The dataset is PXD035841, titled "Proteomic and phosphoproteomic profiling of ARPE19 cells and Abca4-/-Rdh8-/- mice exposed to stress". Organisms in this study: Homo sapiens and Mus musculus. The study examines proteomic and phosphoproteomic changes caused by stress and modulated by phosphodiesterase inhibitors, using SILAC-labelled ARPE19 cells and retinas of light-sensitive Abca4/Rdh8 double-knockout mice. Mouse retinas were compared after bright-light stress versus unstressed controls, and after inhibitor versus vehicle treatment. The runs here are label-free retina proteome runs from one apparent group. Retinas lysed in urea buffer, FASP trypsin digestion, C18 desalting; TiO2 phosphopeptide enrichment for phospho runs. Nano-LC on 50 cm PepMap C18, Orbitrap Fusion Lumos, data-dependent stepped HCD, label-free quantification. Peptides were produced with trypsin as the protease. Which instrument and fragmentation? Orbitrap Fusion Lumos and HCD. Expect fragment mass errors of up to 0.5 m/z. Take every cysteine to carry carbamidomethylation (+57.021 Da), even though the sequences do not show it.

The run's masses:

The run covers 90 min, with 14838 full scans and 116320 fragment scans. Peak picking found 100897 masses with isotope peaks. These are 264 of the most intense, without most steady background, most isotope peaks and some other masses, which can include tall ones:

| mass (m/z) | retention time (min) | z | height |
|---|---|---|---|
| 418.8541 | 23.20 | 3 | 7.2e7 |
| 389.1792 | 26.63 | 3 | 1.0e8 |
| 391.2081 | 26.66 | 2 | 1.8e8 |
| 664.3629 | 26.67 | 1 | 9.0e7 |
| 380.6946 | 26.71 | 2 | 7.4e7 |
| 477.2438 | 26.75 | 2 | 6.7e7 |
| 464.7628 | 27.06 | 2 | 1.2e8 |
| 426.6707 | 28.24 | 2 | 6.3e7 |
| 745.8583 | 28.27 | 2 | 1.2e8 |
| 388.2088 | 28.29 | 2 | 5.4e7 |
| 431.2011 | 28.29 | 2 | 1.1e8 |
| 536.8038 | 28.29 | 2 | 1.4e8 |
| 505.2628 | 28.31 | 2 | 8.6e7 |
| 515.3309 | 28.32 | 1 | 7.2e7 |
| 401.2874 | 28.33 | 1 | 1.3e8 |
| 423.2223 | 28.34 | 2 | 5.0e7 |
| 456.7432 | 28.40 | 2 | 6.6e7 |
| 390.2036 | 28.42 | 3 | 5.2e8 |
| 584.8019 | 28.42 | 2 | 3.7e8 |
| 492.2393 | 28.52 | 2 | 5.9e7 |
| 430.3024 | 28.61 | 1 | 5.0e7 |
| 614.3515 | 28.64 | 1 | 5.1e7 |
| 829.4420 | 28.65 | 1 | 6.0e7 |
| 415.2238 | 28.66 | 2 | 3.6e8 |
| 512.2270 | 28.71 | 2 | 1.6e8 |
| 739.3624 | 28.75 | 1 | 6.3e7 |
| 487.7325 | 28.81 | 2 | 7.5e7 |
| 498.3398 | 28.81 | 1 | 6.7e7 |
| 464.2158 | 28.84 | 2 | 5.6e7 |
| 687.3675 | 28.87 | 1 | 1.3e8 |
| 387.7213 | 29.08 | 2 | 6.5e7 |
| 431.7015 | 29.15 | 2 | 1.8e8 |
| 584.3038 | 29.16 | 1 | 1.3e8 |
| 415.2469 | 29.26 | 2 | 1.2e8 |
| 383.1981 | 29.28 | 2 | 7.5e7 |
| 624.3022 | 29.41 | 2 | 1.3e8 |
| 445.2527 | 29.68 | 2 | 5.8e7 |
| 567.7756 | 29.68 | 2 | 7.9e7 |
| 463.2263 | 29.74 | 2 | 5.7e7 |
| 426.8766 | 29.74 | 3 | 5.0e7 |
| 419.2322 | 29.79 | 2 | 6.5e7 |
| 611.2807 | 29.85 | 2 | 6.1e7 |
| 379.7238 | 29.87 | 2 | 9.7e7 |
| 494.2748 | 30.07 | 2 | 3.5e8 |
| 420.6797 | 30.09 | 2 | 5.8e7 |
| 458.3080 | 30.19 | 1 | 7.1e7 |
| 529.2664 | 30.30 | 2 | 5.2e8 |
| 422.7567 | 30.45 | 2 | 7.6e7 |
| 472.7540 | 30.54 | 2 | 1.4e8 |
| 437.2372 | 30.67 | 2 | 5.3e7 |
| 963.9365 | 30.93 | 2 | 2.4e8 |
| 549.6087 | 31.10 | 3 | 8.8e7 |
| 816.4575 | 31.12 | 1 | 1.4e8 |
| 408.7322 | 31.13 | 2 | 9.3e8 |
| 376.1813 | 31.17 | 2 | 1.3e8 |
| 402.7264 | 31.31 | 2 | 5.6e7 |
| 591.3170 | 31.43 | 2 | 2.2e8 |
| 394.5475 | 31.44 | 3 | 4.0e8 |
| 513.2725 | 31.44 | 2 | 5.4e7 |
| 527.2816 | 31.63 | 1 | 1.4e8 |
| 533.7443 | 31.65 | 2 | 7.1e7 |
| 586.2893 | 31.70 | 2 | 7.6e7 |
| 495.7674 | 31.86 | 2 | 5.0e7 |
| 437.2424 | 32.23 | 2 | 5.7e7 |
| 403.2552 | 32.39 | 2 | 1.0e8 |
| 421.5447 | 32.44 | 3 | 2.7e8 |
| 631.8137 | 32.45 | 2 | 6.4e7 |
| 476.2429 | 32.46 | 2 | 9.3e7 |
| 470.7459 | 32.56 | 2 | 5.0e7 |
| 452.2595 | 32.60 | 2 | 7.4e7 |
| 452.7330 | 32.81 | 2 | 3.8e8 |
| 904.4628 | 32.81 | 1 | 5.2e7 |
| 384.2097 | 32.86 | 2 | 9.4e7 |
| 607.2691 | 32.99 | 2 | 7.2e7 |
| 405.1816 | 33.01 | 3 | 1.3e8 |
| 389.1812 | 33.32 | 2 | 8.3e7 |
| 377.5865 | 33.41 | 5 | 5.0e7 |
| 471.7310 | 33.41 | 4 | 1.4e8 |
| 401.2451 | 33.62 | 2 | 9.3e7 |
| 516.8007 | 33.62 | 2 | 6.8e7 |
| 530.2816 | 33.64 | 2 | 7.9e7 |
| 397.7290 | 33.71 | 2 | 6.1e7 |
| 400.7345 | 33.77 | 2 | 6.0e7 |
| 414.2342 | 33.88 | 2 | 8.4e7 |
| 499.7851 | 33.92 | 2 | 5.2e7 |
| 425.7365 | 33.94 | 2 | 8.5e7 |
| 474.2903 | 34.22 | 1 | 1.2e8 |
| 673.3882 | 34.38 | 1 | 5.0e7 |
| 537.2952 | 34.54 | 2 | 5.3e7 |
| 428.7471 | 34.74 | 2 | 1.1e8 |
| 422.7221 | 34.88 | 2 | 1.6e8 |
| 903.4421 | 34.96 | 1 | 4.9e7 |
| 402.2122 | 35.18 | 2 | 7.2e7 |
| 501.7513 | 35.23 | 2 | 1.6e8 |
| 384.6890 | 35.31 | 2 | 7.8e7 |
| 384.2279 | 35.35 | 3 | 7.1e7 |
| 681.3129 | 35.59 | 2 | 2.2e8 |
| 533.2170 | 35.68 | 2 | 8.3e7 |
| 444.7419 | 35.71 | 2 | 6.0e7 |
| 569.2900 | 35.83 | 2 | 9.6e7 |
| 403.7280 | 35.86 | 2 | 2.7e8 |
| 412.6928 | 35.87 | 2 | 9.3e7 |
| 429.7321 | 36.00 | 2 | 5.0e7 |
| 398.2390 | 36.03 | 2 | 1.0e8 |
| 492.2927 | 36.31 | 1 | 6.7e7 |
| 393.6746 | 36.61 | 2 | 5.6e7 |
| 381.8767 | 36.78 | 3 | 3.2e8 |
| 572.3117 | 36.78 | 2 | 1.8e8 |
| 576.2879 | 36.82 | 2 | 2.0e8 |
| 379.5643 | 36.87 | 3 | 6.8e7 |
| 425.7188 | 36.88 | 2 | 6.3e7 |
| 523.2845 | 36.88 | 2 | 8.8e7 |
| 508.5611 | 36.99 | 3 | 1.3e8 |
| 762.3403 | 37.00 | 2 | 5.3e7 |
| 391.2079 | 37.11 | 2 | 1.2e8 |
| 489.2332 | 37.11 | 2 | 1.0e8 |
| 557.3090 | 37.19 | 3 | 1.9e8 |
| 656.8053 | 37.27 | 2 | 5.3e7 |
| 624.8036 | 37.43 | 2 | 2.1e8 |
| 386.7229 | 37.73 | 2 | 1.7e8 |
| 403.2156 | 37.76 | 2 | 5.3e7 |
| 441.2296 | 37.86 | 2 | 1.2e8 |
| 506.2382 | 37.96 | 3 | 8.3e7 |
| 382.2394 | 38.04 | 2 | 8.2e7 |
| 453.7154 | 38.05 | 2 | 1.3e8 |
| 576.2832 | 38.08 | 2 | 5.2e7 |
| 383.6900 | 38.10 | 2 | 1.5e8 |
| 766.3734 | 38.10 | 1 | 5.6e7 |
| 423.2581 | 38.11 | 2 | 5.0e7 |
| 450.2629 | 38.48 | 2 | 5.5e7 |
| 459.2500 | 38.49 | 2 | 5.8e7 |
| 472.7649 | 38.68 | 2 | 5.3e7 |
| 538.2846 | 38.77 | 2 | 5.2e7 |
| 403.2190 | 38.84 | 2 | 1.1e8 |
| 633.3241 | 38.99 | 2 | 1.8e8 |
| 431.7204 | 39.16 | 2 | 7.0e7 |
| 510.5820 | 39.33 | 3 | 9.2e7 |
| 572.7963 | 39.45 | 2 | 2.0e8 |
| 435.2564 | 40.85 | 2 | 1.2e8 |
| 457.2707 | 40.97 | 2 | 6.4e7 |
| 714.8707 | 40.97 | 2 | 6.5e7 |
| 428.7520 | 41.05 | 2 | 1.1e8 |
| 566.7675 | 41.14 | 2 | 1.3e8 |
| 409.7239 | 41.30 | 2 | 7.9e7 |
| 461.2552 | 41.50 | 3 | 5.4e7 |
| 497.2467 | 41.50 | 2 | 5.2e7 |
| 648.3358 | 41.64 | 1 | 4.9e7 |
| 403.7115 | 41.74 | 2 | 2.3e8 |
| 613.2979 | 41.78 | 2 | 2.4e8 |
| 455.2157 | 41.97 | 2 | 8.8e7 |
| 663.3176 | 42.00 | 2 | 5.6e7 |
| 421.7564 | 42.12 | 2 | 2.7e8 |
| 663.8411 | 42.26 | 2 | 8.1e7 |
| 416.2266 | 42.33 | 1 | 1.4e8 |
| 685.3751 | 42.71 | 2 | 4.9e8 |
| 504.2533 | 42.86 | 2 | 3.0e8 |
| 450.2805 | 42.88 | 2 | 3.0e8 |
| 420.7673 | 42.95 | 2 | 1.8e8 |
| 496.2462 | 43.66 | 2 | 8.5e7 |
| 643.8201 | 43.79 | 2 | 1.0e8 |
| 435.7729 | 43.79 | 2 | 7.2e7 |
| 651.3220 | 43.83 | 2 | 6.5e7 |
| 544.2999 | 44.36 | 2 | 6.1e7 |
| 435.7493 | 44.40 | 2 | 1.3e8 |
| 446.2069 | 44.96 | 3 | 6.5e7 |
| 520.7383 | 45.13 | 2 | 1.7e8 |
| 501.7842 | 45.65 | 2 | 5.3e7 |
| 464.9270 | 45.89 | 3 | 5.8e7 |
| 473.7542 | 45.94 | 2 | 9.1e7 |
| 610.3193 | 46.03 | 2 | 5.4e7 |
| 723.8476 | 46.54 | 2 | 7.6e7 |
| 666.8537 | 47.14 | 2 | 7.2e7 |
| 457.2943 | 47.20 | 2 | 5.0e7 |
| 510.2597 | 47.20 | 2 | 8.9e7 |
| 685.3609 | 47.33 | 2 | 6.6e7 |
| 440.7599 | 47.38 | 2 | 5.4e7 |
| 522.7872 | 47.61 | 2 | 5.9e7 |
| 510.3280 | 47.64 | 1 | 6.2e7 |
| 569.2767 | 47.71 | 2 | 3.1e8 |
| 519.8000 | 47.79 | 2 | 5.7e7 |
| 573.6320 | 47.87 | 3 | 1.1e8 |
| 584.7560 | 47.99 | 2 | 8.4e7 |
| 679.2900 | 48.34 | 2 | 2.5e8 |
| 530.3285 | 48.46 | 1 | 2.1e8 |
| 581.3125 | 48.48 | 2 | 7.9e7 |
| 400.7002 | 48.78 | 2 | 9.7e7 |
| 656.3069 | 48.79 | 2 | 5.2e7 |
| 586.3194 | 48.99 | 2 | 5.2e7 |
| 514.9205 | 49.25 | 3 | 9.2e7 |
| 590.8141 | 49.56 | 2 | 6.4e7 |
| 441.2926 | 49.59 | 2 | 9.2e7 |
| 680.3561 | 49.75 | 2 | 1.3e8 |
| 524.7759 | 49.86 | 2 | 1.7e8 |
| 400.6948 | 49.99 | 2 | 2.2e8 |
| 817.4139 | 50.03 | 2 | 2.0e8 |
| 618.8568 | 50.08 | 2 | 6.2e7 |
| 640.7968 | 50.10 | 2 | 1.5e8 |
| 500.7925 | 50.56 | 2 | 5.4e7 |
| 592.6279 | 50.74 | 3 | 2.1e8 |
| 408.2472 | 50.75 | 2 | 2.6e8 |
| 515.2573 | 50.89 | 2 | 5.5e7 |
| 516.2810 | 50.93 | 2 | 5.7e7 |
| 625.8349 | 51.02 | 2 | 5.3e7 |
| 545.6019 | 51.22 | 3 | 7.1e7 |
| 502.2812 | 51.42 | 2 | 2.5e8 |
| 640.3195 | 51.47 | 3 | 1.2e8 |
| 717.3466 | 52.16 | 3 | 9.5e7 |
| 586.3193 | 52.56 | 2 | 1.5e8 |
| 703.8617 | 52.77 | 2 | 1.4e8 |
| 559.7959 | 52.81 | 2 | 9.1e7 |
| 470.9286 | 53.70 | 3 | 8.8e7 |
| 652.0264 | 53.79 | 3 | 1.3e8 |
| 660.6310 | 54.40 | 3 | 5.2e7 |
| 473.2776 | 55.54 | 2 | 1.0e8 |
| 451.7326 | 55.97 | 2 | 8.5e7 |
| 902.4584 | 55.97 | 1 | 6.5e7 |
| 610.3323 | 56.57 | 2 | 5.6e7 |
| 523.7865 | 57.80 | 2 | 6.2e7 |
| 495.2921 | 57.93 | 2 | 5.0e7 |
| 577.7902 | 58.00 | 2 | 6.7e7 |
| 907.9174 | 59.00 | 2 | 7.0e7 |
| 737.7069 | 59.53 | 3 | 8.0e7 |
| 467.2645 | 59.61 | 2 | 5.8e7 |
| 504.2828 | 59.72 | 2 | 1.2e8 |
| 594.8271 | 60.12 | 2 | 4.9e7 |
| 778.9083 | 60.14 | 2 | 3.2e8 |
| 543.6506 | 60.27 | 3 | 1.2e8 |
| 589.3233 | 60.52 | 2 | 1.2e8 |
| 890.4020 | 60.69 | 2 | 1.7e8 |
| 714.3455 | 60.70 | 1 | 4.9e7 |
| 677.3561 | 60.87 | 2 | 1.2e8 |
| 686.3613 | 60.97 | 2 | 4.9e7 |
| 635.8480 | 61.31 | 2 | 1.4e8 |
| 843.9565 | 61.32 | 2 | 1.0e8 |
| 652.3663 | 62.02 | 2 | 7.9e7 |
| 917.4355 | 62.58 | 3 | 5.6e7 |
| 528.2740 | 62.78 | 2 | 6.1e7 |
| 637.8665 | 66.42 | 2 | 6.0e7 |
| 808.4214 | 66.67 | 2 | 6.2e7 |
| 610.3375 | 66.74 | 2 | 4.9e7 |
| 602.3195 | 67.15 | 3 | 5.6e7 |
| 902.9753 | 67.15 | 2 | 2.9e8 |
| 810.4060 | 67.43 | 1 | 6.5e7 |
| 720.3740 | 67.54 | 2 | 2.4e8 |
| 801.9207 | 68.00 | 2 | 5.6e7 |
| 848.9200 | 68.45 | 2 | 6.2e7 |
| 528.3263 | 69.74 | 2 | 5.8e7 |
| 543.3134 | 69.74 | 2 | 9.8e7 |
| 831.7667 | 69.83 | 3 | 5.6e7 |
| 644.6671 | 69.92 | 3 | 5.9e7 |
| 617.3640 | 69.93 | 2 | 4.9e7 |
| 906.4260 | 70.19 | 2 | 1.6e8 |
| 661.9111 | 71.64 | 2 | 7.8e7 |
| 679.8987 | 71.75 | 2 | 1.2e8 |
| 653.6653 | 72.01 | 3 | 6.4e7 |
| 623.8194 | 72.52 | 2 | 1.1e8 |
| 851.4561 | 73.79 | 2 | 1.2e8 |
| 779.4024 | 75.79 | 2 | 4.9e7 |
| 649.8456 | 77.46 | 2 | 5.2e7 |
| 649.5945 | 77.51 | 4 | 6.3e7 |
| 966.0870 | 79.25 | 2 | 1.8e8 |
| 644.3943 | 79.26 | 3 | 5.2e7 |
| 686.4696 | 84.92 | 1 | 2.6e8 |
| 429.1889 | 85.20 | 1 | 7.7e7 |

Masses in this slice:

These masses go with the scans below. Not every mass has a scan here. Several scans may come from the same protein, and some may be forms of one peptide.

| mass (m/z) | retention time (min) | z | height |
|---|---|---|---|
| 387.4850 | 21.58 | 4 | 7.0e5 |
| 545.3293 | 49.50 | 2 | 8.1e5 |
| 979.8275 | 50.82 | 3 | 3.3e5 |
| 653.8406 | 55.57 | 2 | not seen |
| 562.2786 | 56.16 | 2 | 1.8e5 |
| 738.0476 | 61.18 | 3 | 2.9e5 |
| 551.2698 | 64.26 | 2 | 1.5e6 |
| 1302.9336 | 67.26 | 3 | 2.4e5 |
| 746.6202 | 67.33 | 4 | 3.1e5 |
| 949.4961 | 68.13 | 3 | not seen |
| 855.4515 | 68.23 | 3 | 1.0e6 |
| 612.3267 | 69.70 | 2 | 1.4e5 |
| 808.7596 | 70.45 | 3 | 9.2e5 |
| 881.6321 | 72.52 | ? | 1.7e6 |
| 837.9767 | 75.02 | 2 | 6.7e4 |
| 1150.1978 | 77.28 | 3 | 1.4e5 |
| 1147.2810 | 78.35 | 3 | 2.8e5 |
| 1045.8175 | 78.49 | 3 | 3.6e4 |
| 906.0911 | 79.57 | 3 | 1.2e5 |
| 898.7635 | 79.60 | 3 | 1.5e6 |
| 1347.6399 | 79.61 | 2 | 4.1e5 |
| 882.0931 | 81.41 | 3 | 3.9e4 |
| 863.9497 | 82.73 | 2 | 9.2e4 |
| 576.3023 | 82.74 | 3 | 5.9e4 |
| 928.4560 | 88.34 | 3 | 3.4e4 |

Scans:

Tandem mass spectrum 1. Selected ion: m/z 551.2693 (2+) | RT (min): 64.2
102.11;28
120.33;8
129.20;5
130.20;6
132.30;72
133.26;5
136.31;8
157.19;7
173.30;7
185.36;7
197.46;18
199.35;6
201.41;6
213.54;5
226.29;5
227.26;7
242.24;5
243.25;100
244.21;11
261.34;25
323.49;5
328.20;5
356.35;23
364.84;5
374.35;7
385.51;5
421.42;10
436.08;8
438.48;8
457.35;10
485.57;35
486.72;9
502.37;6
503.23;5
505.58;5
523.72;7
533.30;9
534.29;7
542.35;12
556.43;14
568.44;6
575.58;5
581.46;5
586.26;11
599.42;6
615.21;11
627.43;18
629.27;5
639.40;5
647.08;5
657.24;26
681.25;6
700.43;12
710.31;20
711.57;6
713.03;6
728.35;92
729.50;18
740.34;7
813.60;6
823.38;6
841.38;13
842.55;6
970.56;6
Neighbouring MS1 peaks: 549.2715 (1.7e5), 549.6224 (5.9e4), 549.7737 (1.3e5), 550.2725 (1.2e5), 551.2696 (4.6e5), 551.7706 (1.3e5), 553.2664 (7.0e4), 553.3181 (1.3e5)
Peptide: TPEEEAALEL (99%)
Source protein: Small integral membrane protein 40 (Smim40, A0A2I3BQC3)
Peak identities:
132.30 y1
243.25 y2-H2O
261.34 y2
328.20 b3
356.35 y3-H2O
374.35 y3
457.35 b4
542.35 p-H2O²⁺
586.26 b5
627.43 y6-H2O
629.27 a6
639.40 b6-H2O
657.24 b6
700.43 a7
710.31 b7-H2O
728.35 b7
729.50 b7 M+1
823.38 b8-H2O
841.38 b8
842.55 b8 M+1
970.56 b9

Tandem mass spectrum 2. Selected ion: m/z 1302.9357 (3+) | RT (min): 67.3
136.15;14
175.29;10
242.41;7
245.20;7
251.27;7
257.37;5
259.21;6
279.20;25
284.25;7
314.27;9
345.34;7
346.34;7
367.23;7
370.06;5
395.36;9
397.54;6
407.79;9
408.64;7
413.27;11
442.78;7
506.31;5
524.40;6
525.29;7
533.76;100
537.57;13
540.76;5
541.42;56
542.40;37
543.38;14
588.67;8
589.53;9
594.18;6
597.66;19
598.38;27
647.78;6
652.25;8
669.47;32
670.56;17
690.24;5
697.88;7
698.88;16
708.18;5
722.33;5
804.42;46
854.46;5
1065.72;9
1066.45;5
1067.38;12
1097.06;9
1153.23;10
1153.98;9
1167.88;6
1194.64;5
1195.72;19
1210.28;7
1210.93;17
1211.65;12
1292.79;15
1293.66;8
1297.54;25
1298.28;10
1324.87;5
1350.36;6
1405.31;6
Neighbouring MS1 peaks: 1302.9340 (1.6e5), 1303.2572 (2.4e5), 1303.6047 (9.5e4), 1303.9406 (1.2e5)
Peptide: YDEEGGGEEDQDYDLSQLQQPDTVEPDAIKPVGIR via the M+1 peak (45%)
Source protein: Cadherin-2 (Cdh2, P15116), if the peptide is right
Peak identities:
136.15 imm(Y)
175.29 y1
251.27 a2
279.20 b2
345.34 y3
524.40 y5-NH3
533.76 y10²⁺
541.42 y5
594.18 b5
669.47 y6
670.56 y6 M+1
690.24 b7-H2O
697.88 y13²⁺
708.18 b7
804.42 y15²⁺
1065.72 y10
1194.64 y11
1298.28 b23-H2O²⁺

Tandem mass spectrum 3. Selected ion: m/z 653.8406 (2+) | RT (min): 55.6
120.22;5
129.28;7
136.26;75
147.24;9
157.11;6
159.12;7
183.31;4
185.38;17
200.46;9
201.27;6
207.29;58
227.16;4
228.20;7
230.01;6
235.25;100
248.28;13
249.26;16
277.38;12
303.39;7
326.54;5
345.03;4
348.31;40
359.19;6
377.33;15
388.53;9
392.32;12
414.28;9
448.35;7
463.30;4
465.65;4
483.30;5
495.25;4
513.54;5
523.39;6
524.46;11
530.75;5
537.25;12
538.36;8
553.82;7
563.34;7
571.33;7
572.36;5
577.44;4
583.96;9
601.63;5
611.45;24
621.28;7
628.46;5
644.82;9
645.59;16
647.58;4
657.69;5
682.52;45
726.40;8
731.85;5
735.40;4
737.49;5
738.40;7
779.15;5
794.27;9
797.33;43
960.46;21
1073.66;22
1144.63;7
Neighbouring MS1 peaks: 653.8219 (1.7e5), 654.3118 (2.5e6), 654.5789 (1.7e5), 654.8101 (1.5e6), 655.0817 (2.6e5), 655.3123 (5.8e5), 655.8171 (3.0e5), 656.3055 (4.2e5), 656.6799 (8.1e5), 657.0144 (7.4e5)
Peptide: NLWVSGLSSSTR (50%)
Peak identities:
157.11 y1-H2O
159.12 imm(W)
228.20 b2
414.28 b3
495.25 b4-H2O
537.25 y5
644.82 p-H2O²⁺
794.27 y8

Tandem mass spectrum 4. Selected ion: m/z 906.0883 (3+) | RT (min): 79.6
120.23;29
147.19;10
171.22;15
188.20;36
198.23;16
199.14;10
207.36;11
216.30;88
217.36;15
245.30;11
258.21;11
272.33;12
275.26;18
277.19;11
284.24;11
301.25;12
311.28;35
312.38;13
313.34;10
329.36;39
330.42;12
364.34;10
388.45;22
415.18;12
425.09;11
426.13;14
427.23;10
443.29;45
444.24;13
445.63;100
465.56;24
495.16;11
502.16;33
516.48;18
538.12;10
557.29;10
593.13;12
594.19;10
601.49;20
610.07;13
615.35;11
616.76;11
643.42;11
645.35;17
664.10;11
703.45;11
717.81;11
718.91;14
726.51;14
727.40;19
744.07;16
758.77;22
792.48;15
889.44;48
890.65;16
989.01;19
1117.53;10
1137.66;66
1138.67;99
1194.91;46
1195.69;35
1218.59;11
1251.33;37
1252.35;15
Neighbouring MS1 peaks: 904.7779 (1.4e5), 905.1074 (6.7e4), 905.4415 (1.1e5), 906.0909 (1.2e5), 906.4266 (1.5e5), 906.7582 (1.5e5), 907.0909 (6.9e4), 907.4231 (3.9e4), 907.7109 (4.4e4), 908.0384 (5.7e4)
Peptide: NTLNPYYNESFSFEVPFEQIQK and a sodium ion in place of a proton (+21.982 Da), position not fixed by the fragments (90%)
Source protein: Synaptotagmin-1 (Syt1, P46096)
Peak identities:
120.23 imm(F)
147.19 y1
188.20 a2
198.23 b2-H2O
216.30 b2
258.21 y2-NH3
275.26 y2
301.25 a3
311.28 b3-H2O
329.36 b3
388.45 y3
443.29 b4
444.24 b4 M+1
445.63 y7²⁺
495.16 y8²⁺
516.48 y4
645.35 y5
703.45 b6
792.48 y6
889.44 y7
1137.66 y18²⁺
1194.91 y19²⁺
1251.33 y20²⁺

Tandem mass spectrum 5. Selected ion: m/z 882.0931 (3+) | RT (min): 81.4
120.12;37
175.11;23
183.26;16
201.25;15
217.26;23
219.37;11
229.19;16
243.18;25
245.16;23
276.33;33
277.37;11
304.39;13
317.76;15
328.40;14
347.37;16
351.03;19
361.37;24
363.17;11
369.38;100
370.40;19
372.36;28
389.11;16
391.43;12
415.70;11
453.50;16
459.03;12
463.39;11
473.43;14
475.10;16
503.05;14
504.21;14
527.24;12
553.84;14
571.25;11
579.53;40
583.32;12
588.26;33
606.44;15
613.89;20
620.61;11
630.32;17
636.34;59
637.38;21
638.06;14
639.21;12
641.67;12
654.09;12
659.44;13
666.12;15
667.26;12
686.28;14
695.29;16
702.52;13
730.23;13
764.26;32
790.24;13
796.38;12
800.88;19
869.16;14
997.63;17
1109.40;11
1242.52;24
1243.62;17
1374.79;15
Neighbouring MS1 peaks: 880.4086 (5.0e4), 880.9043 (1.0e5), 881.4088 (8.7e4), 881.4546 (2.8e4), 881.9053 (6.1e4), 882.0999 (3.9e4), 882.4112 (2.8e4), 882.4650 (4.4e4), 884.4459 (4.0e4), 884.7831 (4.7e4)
Peptide: AEEEEGGVEEGDVFLAFAQGPIPPR via the M+1 peak (90%)
Source protein: Small integral membrane protein 40 (Smim40, A0A2I3BQC3)
Peak identities:
120.12 imm(F)
175.11 y1
201.25 b2
369.38 y3
370.40 y3 M+1
459.03 b4
527.24 y10²⁺
579.53 y5
588.26 b5
636.34 y6
637.38 y6 M+1
666.12 b13²⁺
764.26 y7 or y14²⁺

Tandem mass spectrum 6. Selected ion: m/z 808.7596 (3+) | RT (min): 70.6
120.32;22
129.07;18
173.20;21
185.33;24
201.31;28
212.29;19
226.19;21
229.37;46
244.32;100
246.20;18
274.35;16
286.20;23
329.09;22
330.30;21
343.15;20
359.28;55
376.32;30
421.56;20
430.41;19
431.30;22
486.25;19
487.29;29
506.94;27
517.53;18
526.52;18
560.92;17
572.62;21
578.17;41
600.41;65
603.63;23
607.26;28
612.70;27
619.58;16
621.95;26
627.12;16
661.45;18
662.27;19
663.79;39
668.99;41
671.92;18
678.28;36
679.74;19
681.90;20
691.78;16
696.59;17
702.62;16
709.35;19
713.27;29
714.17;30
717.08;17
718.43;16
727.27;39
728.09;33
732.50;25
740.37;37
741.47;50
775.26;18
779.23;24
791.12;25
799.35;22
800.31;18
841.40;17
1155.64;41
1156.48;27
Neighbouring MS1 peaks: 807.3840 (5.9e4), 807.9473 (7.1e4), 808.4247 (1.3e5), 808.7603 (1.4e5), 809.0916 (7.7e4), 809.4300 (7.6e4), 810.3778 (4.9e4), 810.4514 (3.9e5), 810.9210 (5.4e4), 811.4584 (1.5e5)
Peptide: IGDYVQQHGGVSLVEQLLQDPK via the M+1 peak (75%); alternatively IGDYVQQ(deam)HGGVSLVEQLLQDPK (5%); alternatively IGDYVQ(deam)QHGGVSLVEQLLQDPK (5%)
Source protein: Histidine--tRNA ligase, cytoplasmic (Hars1, Q61035)
Peak identities (top candidate):
226.19 y2-H2O
244.32 y2
286.20 b3
359.28 y3
431.30 b4-H2O
487.29 y4
578.17 b11²⁺
600.41 y5
668.99 b13-H2O²⁺
678.28 b13²⁺
718.43 b14-H2O²⁺
727.27 b14²⁺
841.40 y7
1155.64 y21²⁺

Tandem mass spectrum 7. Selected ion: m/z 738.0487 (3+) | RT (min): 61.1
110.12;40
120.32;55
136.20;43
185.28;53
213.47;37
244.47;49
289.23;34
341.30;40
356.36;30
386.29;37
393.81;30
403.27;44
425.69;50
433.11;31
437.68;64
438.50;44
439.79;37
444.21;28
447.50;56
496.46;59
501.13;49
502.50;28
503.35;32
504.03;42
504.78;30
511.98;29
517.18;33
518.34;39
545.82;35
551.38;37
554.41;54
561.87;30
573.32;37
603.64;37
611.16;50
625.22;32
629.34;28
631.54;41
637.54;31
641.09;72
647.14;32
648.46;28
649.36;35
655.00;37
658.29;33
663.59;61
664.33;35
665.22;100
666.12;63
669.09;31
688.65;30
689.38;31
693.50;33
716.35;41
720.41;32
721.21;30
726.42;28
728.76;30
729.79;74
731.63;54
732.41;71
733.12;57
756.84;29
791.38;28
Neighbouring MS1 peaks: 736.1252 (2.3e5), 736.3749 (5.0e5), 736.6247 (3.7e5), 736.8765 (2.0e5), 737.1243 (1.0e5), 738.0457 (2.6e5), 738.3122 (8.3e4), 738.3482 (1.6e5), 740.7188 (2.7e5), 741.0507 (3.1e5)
Peptide: FAHIDGDHLTLLNVYHAFK via the M+1 peak (60%)
Source protein: ATP-dependent RNA helicase DHX15 (Dhx15, O35286), if the peptide is right
Peak identities:
110.12 imm(H)
136.20 imm(Y)
502.50 y4
504.03 b9²⁺
554.41 b10²⁺
603.64 y10²⁺
648.46 y5-NH3
665.22 y5 or y17³⁺
728.76 y12²⁺

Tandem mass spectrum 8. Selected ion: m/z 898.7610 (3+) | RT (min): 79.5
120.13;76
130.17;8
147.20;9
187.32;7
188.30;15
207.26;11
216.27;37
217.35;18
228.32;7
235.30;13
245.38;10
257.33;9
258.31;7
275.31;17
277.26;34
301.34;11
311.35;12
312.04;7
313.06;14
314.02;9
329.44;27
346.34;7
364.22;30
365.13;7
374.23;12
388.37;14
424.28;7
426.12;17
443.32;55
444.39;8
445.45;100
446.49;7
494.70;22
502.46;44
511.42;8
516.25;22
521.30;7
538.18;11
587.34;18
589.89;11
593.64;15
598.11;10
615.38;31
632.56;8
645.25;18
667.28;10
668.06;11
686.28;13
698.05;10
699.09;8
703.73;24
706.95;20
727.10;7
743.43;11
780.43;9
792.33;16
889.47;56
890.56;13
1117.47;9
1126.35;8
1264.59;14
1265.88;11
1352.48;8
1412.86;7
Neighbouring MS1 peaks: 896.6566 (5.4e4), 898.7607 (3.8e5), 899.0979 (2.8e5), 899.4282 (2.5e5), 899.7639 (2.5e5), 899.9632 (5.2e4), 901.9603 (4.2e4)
Compared with scan 4, the neutral mass is about 21.98 Da lighter. Shared peaks include scan 4's y1, y2, y3, y4, y5, y6, y7 and y7²⁺.
Peptide: NTLNPYYNESFSFEVPFEQIQK (99%)
Source protein: Synaptotagmin-1 (Syt1, P46096)
Peak identities:
120.13 imm(F)
130.17 y1-NH3
147.20 y1
188.30 a2
216.27 b2
257.33 y2-H2O
275.31 y2
301.34 a3
311.35 b3-H2O
329.44 b3
388.37 y3
443.32 b4
444.39 b4 M+1
445.45 y7²⁺
516.25 y4
645.25 y5
706.95 b12-H2O²⁺
780.43 b13-H2O²⁺
792.33 y6
889.47 y7
890.56 y7 M+1
1117.47 y9 or y18-H2O²⁺
1264.59 y10
1265.88 b21-H2O²⁺
1412.86 b12-H2O

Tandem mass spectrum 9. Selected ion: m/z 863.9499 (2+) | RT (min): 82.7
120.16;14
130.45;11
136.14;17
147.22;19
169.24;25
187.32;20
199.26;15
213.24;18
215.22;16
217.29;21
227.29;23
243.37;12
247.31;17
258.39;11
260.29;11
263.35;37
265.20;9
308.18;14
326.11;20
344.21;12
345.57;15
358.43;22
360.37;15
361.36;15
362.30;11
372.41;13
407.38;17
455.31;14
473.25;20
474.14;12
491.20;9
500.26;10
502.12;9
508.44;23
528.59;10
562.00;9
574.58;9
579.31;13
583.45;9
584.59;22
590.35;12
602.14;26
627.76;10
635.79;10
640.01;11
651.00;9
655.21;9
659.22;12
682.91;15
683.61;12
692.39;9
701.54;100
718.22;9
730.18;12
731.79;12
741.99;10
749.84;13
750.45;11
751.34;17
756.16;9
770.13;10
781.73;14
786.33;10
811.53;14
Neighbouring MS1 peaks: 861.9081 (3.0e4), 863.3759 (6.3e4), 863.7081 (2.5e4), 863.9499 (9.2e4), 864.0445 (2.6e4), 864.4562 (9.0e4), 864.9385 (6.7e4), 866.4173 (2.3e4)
Peptide: ETLEEVFEK(carb)ATFIK (90%)
Source protein: Nucleolin (Ncl, P09405)
Peak identities:
120.16 imm(F)
147.22 y1
213.24 b2-H2O
260.29 y2
344.21 b3
407.38 y3
455.31 b4-H2O
473.25 b4
508.44 y4
579.31 y5
701.54 b6
750.45 y6

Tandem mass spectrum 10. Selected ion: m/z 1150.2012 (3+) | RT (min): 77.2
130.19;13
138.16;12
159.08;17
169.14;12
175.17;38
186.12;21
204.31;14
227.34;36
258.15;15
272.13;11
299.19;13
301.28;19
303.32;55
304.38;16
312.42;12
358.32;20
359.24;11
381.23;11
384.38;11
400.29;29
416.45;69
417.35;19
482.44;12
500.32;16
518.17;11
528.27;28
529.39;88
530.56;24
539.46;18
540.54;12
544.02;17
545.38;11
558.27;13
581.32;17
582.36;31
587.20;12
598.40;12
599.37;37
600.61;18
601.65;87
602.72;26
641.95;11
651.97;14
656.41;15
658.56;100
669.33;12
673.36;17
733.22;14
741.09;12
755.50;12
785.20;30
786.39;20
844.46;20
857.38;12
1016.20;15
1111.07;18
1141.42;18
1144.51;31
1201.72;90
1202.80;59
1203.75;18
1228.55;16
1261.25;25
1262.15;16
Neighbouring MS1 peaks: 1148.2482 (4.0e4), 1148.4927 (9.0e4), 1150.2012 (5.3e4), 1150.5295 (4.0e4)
Peptide: VAQTQAGEAAGGWTGQESLSDSDPEMWELLQR via the M+1 peak (90%)
Source protein: Serine hydroxymethyltransferase, mitochondrial (Shmt2, Q9CZN7)
Peak identities:
159.08 imm(W)
175.17 y1
299.19 b3
303.32 y2
400.29 b4
416.45 y3
417.35 y3 M+1
500.32 a5
528.27 b5
529.39 y4
530.56 y4 M+1
581.32 b6-H2O
582.36 b6-NH3
599.37 b6
601.65 y9²⁺
656.41 b7
658.56 y5
844.46 y6
1111.07 y19²⁺
1201.72 y9
1202.80 y9 M+1
1261.25 y22²⁺

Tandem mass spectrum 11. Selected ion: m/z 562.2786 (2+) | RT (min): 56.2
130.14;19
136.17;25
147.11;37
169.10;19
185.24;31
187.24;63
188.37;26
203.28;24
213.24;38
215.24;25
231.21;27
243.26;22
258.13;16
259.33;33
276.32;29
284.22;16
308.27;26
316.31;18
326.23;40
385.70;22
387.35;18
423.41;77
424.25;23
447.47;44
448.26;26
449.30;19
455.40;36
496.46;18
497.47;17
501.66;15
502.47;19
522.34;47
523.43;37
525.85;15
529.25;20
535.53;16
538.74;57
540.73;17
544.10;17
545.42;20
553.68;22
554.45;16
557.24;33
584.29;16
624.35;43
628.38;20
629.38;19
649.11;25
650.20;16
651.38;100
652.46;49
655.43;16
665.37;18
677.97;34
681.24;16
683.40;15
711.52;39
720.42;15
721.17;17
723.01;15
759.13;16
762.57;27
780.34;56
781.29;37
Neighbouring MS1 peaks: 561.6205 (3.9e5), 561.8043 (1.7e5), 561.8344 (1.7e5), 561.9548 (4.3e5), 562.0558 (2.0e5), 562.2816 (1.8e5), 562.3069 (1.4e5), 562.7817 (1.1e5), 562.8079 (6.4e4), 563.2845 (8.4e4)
Peptide: ETLEEVFEK (99%)
Source protein: Nucleolin (Ncl, P09405)
Peak identities:
130.14 y1-NH3
147.11 y1
203.28 a2
231.21 b2
276.32 y2
316.31 a3
326.23 b3-H2O or y5²⁺
423.41 y3
424.25 y3 M+1
447.47 y7²⁺
522.34 y4
584.29 b5-H2O
651.38 y5
652.46 y5 M+1
683.40 b6-H2O
780.34 y6

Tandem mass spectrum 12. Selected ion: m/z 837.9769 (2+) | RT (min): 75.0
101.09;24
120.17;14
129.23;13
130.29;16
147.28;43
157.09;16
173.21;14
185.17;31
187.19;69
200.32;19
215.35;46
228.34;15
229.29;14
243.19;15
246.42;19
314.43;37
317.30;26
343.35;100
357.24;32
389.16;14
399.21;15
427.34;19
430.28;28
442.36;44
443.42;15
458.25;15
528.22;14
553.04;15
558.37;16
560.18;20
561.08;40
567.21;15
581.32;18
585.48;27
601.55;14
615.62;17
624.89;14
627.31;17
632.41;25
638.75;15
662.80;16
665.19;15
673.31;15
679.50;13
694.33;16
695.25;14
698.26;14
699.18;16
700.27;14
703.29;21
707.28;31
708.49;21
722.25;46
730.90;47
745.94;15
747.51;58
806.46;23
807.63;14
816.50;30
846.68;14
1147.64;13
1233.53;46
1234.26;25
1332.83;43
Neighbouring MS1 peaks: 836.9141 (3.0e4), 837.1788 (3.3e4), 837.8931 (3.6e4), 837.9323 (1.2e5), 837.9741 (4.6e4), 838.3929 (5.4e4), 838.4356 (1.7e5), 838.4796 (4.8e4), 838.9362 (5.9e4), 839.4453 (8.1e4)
Peptide: ALELTGLK(carb)VFGNEIK (90%)
Source protein: Nucleolin (Ncl, P09405)
Peak identities:
120.17 imm(F)
129.23 y1-H2O
147.28 y1
157.09 a2
185.17 b2
243.19 y2-NH3
314.43 b3
389.16 y3
399.21 a4
427.34 b4
528.22 b5
560.18 y5
567.21 b6-H2O
585.48 b6
624.89 y11²⁺
707.28 y6
745.94 y13²⁺
806.46 y7
807.63 y7 M+1
1147.64 y10

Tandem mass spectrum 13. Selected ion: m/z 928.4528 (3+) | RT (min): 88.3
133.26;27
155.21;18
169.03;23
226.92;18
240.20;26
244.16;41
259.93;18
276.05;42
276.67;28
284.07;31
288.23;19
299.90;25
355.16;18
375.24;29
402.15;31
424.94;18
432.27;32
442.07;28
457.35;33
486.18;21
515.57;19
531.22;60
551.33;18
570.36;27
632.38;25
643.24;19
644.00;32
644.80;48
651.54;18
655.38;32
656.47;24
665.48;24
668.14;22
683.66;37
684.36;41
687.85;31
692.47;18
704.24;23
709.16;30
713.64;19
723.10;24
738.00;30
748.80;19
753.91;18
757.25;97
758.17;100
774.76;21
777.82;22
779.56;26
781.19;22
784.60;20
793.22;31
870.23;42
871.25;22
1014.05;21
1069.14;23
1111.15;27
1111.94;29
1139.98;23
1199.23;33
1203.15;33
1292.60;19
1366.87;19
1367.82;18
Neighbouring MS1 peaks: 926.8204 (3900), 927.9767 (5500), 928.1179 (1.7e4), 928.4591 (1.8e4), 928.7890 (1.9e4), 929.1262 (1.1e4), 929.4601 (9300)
Peptide: DCVGPEVENACAN(deam)PAAGTVILLENLR (35%); alternatively DCVGPEVEN(deam)ACANPAAGTVILLENLR (25%); alternatively DCVGPEVENACANPAAGTVILLENLR via the M+1 peak (10%)
Source protein: Phosphoglycerate kinase 1 (Pgk1, P09411), if the peptide is right
Peak identities (top candidate):
276.05 b2
288.23 y2
375.24 b3
402.15 y3
432.27 b4
531.22 y4
684.36 y13²⁺
709.16 b13²⁺
748.80 b14-H2O²⁺
757.25 y6 or b7
758.17 b14²⁺
793.22 b15²⁺
870.23 y7
871.25 y7 M+1
1014.05 b20²⁺ or y19²⁺
1366.87 y13
1367.82 y13 M+1

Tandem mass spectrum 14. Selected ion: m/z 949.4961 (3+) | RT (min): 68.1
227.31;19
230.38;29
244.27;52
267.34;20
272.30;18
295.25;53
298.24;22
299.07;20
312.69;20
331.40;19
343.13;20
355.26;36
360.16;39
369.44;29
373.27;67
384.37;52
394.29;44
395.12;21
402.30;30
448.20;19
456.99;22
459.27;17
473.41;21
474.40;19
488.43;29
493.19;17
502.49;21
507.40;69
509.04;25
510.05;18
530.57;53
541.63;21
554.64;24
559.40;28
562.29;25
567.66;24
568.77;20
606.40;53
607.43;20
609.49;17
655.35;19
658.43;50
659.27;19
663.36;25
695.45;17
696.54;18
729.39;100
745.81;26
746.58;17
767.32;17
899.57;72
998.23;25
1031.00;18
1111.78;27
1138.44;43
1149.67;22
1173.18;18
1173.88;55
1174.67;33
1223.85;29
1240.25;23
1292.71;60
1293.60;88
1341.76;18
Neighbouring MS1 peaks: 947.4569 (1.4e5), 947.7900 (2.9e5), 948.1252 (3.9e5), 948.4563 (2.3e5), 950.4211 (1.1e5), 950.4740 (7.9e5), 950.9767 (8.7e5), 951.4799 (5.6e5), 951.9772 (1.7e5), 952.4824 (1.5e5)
Peptide: TQTAVASEEGPATLPEAEALLAQHAALR via the M+1 peak (25%); alternatively TQTAVASEEGPATLPEAEALLAQ(deam)HAALR (15%)
Source protein: Spectrin beta chain (Sptbn2, Q68FG2), if the peptide is right
Peak identities (top candidate):
402.30 b4
695.45 y6
745.81 y14²⁺
1173.18 y23²⁺

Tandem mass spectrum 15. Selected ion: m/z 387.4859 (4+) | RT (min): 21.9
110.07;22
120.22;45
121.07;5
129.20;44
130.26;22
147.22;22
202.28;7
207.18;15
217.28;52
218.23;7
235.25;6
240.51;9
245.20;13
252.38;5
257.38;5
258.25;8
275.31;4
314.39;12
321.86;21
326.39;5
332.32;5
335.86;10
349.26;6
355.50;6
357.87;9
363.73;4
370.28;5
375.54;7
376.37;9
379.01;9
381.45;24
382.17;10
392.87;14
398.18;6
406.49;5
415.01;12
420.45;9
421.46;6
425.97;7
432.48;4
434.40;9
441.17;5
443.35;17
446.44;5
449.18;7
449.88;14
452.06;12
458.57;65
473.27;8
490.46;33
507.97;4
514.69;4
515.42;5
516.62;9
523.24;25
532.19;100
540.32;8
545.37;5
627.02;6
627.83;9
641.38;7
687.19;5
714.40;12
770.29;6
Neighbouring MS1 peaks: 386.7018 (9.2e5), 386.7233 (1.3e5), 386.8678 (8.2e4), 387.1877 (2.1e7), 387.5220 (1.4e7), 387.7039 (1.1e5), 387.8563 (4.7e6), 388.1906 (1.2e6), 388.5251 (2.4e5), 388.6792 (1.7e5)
Peptide: EKVSTAVLSITAKAK via the M+1 peak (45%)
Source protein: 26S proteasome non-ATPase regulatory subunit 1 (Psmd1, Q3TXS7), if the peptide is right
Peak identities:
129.20 y1-H2O
147.22 y1
240.51 y7³⁺
258.25 b2
415.01 b8²⁺
458.57 b9²⁺
545.37 b5

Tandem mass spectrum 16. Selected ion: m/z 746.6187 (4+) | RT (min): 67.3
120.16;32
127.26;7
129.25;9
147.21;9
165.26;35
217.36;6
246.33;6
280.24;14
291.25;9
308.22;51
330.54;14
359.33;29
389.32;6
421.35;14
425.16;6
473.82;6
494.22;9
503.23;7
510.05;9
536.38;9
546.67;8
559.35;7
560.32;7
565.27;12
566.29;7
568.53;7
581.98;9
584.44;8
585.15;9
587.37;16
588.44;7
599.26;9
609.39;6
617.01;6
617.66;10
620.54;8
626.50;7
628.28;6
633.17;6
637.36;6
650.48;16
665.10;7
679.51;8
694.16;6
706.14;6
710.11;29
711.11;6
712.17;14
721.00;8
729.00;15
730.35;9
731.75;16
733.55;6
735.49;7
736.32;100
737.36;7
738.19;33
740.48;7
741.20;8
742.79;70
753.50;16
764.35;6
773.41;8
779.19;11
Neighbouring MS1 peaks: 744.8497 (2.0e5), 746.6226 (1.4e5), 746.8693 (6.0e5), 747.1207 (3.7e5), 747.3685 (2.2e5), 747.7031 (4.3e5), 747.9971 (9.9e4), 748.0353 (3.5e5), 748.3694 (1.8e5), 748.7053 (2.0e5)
Peptide: FCLDNGAK(carb)SVVLMSHLGRPDGVPMPDK (60%)
Source protein: Phosphoglycerate kinase 1 (Pgk1, P09411), if the peptide is right
Peak identities:
120.16 imm(F)
129.25 y1-H2O
147.21 y1
280.24 a2
308.22 b2
359.33 y3
421.35 b3
536.38 b4
585.15 y11²⁺
587.37 y5
588.44 y5 M+1
650.48 b5 or y18³⁺
679.51 y19³⁺ or a6
710.11 y13²⁺
736.32 y20³⁺
753.50 y14²⁺
779.19 y22³⁺

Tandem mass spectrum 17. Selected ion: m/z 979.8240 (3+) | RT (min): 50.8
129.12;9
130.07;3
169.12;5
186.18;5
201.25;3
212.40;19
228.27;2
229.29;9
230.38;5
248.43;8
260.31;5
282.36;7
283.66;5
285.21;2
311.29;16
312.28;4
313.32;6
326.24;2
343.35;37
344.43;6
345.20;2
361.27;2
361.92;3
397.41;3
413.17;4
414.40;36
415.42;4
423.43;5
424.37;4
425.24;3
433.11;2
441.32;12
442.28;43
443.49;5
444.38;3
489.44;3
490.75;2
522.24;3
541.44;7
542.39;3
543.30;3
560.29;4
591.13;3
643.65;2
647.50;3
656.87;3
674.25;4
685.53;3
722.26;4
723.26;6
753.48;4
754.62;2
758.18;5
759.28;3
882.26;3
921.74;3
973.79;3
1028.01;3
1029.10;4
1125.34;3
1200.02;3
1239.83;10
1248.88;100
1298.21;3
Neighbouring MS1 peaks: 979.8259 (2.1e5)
Peptide: MPNVPNTQ(deam)PAIMKPTEEHPAYTQITK (40%); alternatively MPNVPN(deam)TQPAIMKPTEEHPAYTQITK (35%); alternatively MPNVPNTQPAIMKPTEEHPAYTQITK via the M+1 peak (5%)
Source protein: Secretory carrier-associated membrane protein 1 (Scamp1, Q8K021)
Peak identities (top candidate):
129.12 y1-H2O
201.25 a2
229.29 b2
248.43 y2
326.24 b3-NH3
343.35 b3
361.27 y3
414.40 a4
442.28 b4
489.44 y4
753.48 y6
758.18 y13²⁺
921.74 y8
1239.83 y22-H2O²⁺
1248.88 y22²⁺

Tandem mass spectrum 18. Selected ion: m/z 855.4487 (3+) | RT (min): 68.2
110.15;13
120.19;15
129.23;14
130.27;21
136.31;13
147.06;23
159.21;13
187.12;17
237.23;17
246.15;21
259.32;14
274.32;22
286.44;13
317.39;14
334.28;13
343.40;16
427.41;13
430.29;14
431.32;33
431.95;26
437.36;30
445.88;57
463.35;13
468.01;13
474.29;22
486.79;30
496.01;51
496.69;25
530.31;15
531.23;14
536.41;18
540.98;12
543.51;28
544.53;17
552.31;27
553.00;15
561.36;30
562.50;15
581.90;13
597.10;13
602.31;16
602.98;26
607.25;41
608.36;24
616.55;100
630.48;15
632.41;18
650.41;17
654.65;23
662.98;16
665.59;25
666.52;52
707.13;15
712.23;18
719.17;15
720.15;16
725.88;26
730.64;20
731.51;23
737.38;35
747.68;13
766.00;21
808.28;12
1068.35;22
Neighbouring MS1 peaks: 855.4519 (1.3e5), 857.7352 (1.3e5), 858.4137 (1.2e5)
Peptide: RPIAQWHTLQVEEEVDAMLAVK via the M+1 peak (80%); alternatively RPIAQWHTLQ(deam)VEEEVDAMLAVK (5%)
Source protein: Synaptotagmin-1 (Syt1, P46096)
Peak identities (top candidate):
110.15 imm(H)
129.23 a1 or y1-H2O
147.06 y1
237.23 b2-NH3
246.15 y2
317.39 y3
430.29 y4
496.01 b8²⁺
552.31 b9²⁺
561.36 y5
616.55 b10²⁺
632.41 y6
730.64 b12²⁺

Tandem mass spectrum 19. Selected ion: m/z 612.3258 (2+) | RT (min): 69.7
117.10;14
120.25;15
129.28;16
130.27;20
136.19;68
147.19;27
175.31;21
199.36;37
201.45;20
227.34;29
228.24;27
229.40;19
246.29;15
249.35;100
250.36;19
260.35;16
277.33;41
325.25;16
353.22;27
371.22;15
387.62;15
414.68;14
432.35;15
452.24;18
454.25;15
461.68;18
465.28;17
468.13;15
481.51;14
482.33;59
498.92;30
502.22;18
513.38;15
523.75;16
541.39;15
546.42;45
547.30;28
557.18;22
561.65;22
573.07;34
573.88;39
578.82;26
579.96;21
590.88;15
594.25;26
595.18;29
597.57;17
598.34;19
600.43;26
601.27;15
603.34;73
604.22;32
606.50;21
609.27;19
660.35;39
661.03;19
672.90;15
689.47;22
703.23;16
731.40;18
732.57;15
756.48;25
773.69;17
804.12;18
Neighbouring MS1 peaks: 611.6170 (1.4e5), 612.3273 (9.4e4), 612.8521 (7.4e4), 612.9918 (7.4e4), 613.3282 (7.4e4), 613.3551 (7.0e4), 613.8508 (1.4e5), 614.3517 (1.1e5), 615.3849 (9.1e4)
Peptide: LYTWVEWVK (85%)
Source protein: Leucine--tRNA ligase, cytoplasmic (Lars1, Q8BMJ2)
Peak identities:
129.28 y1-H2O
136.19 imm(Y)
147.19 y1
246.29 y2
249.35 a2
277.33 b2
432.35 y3
546.42 b4-H2O
603.34 p-H2O²⁺
660.35 y5

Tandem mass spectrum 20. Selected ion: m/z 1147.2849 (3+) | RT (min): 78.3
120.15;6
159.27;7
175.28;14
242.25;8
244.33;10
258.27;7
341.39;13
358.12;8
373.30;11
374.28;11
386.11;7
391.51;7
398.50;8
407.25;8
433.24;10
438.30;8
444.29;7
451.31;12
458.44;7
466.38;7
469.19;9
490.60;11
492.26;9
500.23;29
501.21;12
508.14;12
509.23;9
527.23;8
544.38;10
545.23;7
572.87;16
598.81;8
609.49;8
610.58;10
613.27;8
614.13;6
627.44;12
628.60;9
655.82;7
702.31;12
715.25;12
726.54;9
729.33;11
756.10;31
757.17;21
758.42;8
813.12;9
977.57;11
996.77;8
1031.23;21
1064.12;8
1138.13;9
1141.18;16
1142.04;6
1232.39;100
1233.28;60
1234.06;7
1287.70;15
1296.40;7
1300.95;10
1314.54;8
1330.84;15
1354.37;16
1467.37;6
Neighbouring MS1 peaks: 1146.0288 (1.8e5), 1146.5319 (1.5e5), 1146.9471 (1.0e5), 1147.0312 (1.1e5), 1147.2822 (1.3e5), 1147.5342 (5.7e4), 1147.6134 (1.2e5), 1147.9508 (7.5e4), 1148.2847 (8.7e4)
Peptide: YSVTGPGADQPPTGIFIINPISGQLSVTKPLDR via the M+1 peak (80%); alternatively YSVTGPGADQ(deam)PPTGIFIINPISGQLSVTKPLDR (5%)
Source protein: Cadherin-2 (Cdh2, P15116)
Peak identities (top candidate):
120.15 imm(F)
175.28 y1
386.11 y3-NH3
433.24 b4-H2O
451.31 b4
458.44 y8²⁺
500.23 y4
501.21 y4 M+1
508.14 b5
715.25 b8-H2O
729.33 y6
756.10 y14²⁺
813.12 y15²⁺
1141.18 p-H2O³⁺
1232.39 y23²⁺
1296.40 y24²⁺

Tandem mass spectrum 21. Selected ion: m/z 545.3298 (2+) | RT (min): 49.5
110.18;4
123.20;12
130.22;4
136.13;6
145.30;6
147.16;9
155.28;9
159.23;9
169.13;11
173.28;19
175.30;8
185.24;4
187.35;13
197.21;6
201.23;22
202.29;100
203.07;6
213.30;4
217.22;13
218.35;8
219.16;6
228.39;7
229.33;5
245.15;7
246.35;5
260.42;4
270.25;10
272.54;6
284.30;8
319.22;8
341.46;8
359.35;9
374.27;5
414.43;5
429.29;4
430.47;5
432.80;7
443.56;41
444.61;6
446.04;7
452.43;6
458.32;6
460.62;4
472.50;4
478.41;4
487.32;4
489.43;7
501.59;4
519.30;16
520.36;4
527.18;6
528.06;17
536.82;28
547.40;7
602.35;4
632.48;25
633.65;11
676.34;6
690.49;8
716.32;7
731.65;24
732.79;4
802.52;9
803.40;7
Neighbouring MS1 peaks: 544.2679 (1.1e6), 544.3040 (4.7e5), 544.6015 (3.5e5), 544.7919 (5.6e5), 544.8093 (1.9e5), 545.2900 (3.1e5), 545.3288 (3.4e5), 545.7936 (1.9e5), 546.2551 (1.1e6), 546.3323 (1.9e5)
Peptide: VSTAVLSITAK (99%)
Source protein: 26S proteasome non-ATPase regulatory subunit 1 (Psmd1, Q3TXS7)
Peak identities:
130.22 y1-NH3
147.16 y1
159.23 a2
169.13 b2-H2O
187.35 b2
201.23 y2-NH3
270.25 b3-H2O
319.22 y3
359.35 b4
414.43 y4-H2O
443.56 y9-H2O²⁺
458.32 b5
519.30 y5
520.36 y5 M+1
632.48 y6
633.65 y6 M+1
731.65 y7
732.79 y7 M+1
802.52 y8

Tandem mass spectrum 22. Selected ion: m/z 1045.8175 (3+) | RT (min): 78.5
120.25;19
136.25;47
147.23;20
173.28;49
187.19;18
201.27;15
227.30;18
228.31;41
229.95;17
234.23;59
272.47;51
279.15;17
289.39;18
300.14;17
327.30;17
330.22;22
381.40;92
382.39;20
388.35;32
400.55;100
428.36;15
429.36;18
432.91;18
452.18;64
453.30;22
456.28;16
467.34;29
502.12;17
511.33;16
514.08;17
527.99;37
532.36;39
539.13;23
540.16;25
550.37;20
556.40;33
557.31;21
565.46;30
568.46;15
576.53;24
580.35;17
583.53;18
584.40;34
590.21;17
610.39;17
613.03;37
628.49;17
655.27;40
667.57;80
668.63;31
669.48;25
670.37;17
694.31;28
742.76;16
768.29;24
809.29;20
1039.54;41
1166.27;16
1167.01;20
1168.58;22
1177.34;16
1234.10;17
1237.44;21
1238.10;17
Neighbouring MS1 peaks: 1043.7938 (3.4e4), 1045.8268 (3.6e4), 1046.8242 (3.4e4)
Peptide: TAVQPAVCQVIGMYDYTAQNDDELAFSK via the M+1 peak (45%); alternatively TAVQPAVCQVIGMYDYTAQN(deam)DDELAFSK (30%); alternatively TAVQPAVCQ(deam)VIGMYDYTAQNDDELAFSK (10%)
Source protein: Intersectin-1 (Itsn1, Q9Z0R4)
Peak identities (top candidate):
120.25 imm(F)
136.25 imm(Y)
147.23 y1
173.28 b2
234.23 y2
272.47 b3
381.40 y3
400.55 b4
452.18 y4
453.30 y4 M+1
550.37 b6-H2O
565.46 y5
568.46 b6
667.57 b7
668.63 b7 M+1
694.31 y6

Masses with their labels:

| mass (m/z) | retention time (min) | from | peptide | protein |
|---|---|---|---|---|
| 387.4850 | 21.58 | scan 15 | EKVSTAVLSITAKAK via the M+1 peak (only a guess) | Psmd1, if the peptide is right |
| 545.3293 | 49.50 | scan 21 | VSTAVLSITAK | Psmd1 |
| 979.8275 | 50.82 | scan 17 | MPNVPNTQ(deam)PAIMKPTEEHPAYTQITK (modification uncertain) | Scamp1 |
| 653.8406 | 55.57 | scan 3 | NLWVSGLSSSTR (uncertain) | - |
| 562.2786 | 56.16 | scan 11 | ETLEEVFEK | Ncl |
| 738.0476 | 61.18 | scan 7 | FAHIDGDHLTLLNVYHAFK via the M+1 peak (uncertain) | Dhx15, if the peptide is right |
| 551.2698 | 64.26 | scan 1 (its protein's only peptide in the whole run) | TPEEEAALEL | Smim40 (rests on one peptide) |
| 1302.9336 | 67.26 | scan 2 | YDEEGGGEEDQDYDLSQLQQPDTVEPDAIKPVGIR via the M+1 peak (only a guess) | Cdh2, if the peptide is right |
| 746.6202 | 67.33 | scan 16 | FCLDNGAK(carb)SVVLMSHLGRPDGVPMPDK (uncertain) | Pgk1, if the peptide is right |
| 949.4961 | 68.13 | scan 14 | TQTAVASEEGPATLPEAEALLAQHAALR via the M+1 peak (only a guess) | Sptbn2, if the peptide is right |
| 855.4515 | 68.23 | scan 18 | RPIAQWHTLQVEEEVDAMLAVK via the M+1 peak (modification uncertain) | Syt1 |
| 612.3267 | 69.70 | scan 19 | LYTWVEWVK | Lars1 |
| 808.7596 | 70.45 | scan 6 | IGDYVQQHGGVSLVEQLLQDPK via the M+1 peak (modification uncertain) | Hars1 |
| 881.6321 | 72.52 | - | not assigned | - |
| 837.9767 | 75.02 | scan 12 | ALELTGLK(carb)VFGNEIK | Ncl |
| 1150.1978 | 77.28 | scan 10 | VAQTQAGEAAGGWTGQESLSDSDPEMWELLQR via the M+1 peak | Shmt2 |
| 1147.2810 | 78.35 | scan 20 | YSVTGPGADQPPTGIFIINPISGQLSVTKPLDR via the M+1 peak (modification uncertain) | Cdh2 |
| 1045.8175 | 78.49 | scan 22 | TAVQPAVCQVIGMYDYTAQNDDELAFSK via the M+1 peak (modification uncertain) | Itsn1 |
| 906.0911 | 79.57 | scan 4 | NTLNPYYNESFSFEVPFEQIQK, carrying a sodium ion in place of a proton (+21.982 Da) at an undetermined site | Syt1 |
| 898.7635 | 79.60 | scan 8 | NTLNPYYNESFSFEVPFEQIQK | Syt1 |
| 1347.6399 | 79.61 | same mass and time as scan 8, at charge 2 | NTLNPYYNESFSFEVPFEQIQK | Syt1 |
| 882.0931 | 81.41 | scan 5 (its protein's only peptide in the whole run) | AEEEEGGVEEGDVFLAFAQGPIPPR via the M+1 peak | Smim40 (rests on one peptide) |
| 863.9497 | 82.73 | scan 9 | ETLEEVFEK(carb)ATFIK | Ncl |
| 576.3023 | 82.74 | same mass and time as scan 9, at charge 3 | ETLEEVFEK(carb)ATFIK | Ncl |
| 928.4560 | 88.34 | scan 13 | DCVGPEVENACAN(deam)PAAGTVILLENLR (only a guess) | Pgk1, if the peptide is right |

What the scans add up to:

- Scans 1 and 5: 2 peptides of Small integral membrane protein 40 (Smim40, A0A2I3BQC3). These scans cover residues 2-26 and 72-81 of its 81 residues.
- Scans 4, 8 and 18: 2 peptides of Synaptotagmin-1 (Syt1, P46096). These scans cover residues 333-354 and 399-420 of its 421 residues.
- Scans 9, 11 and 12: 3 peptides of Nucleolin (Ncl, P09405). These scans cover residues 365-379 and 501-514 of its 707 residues.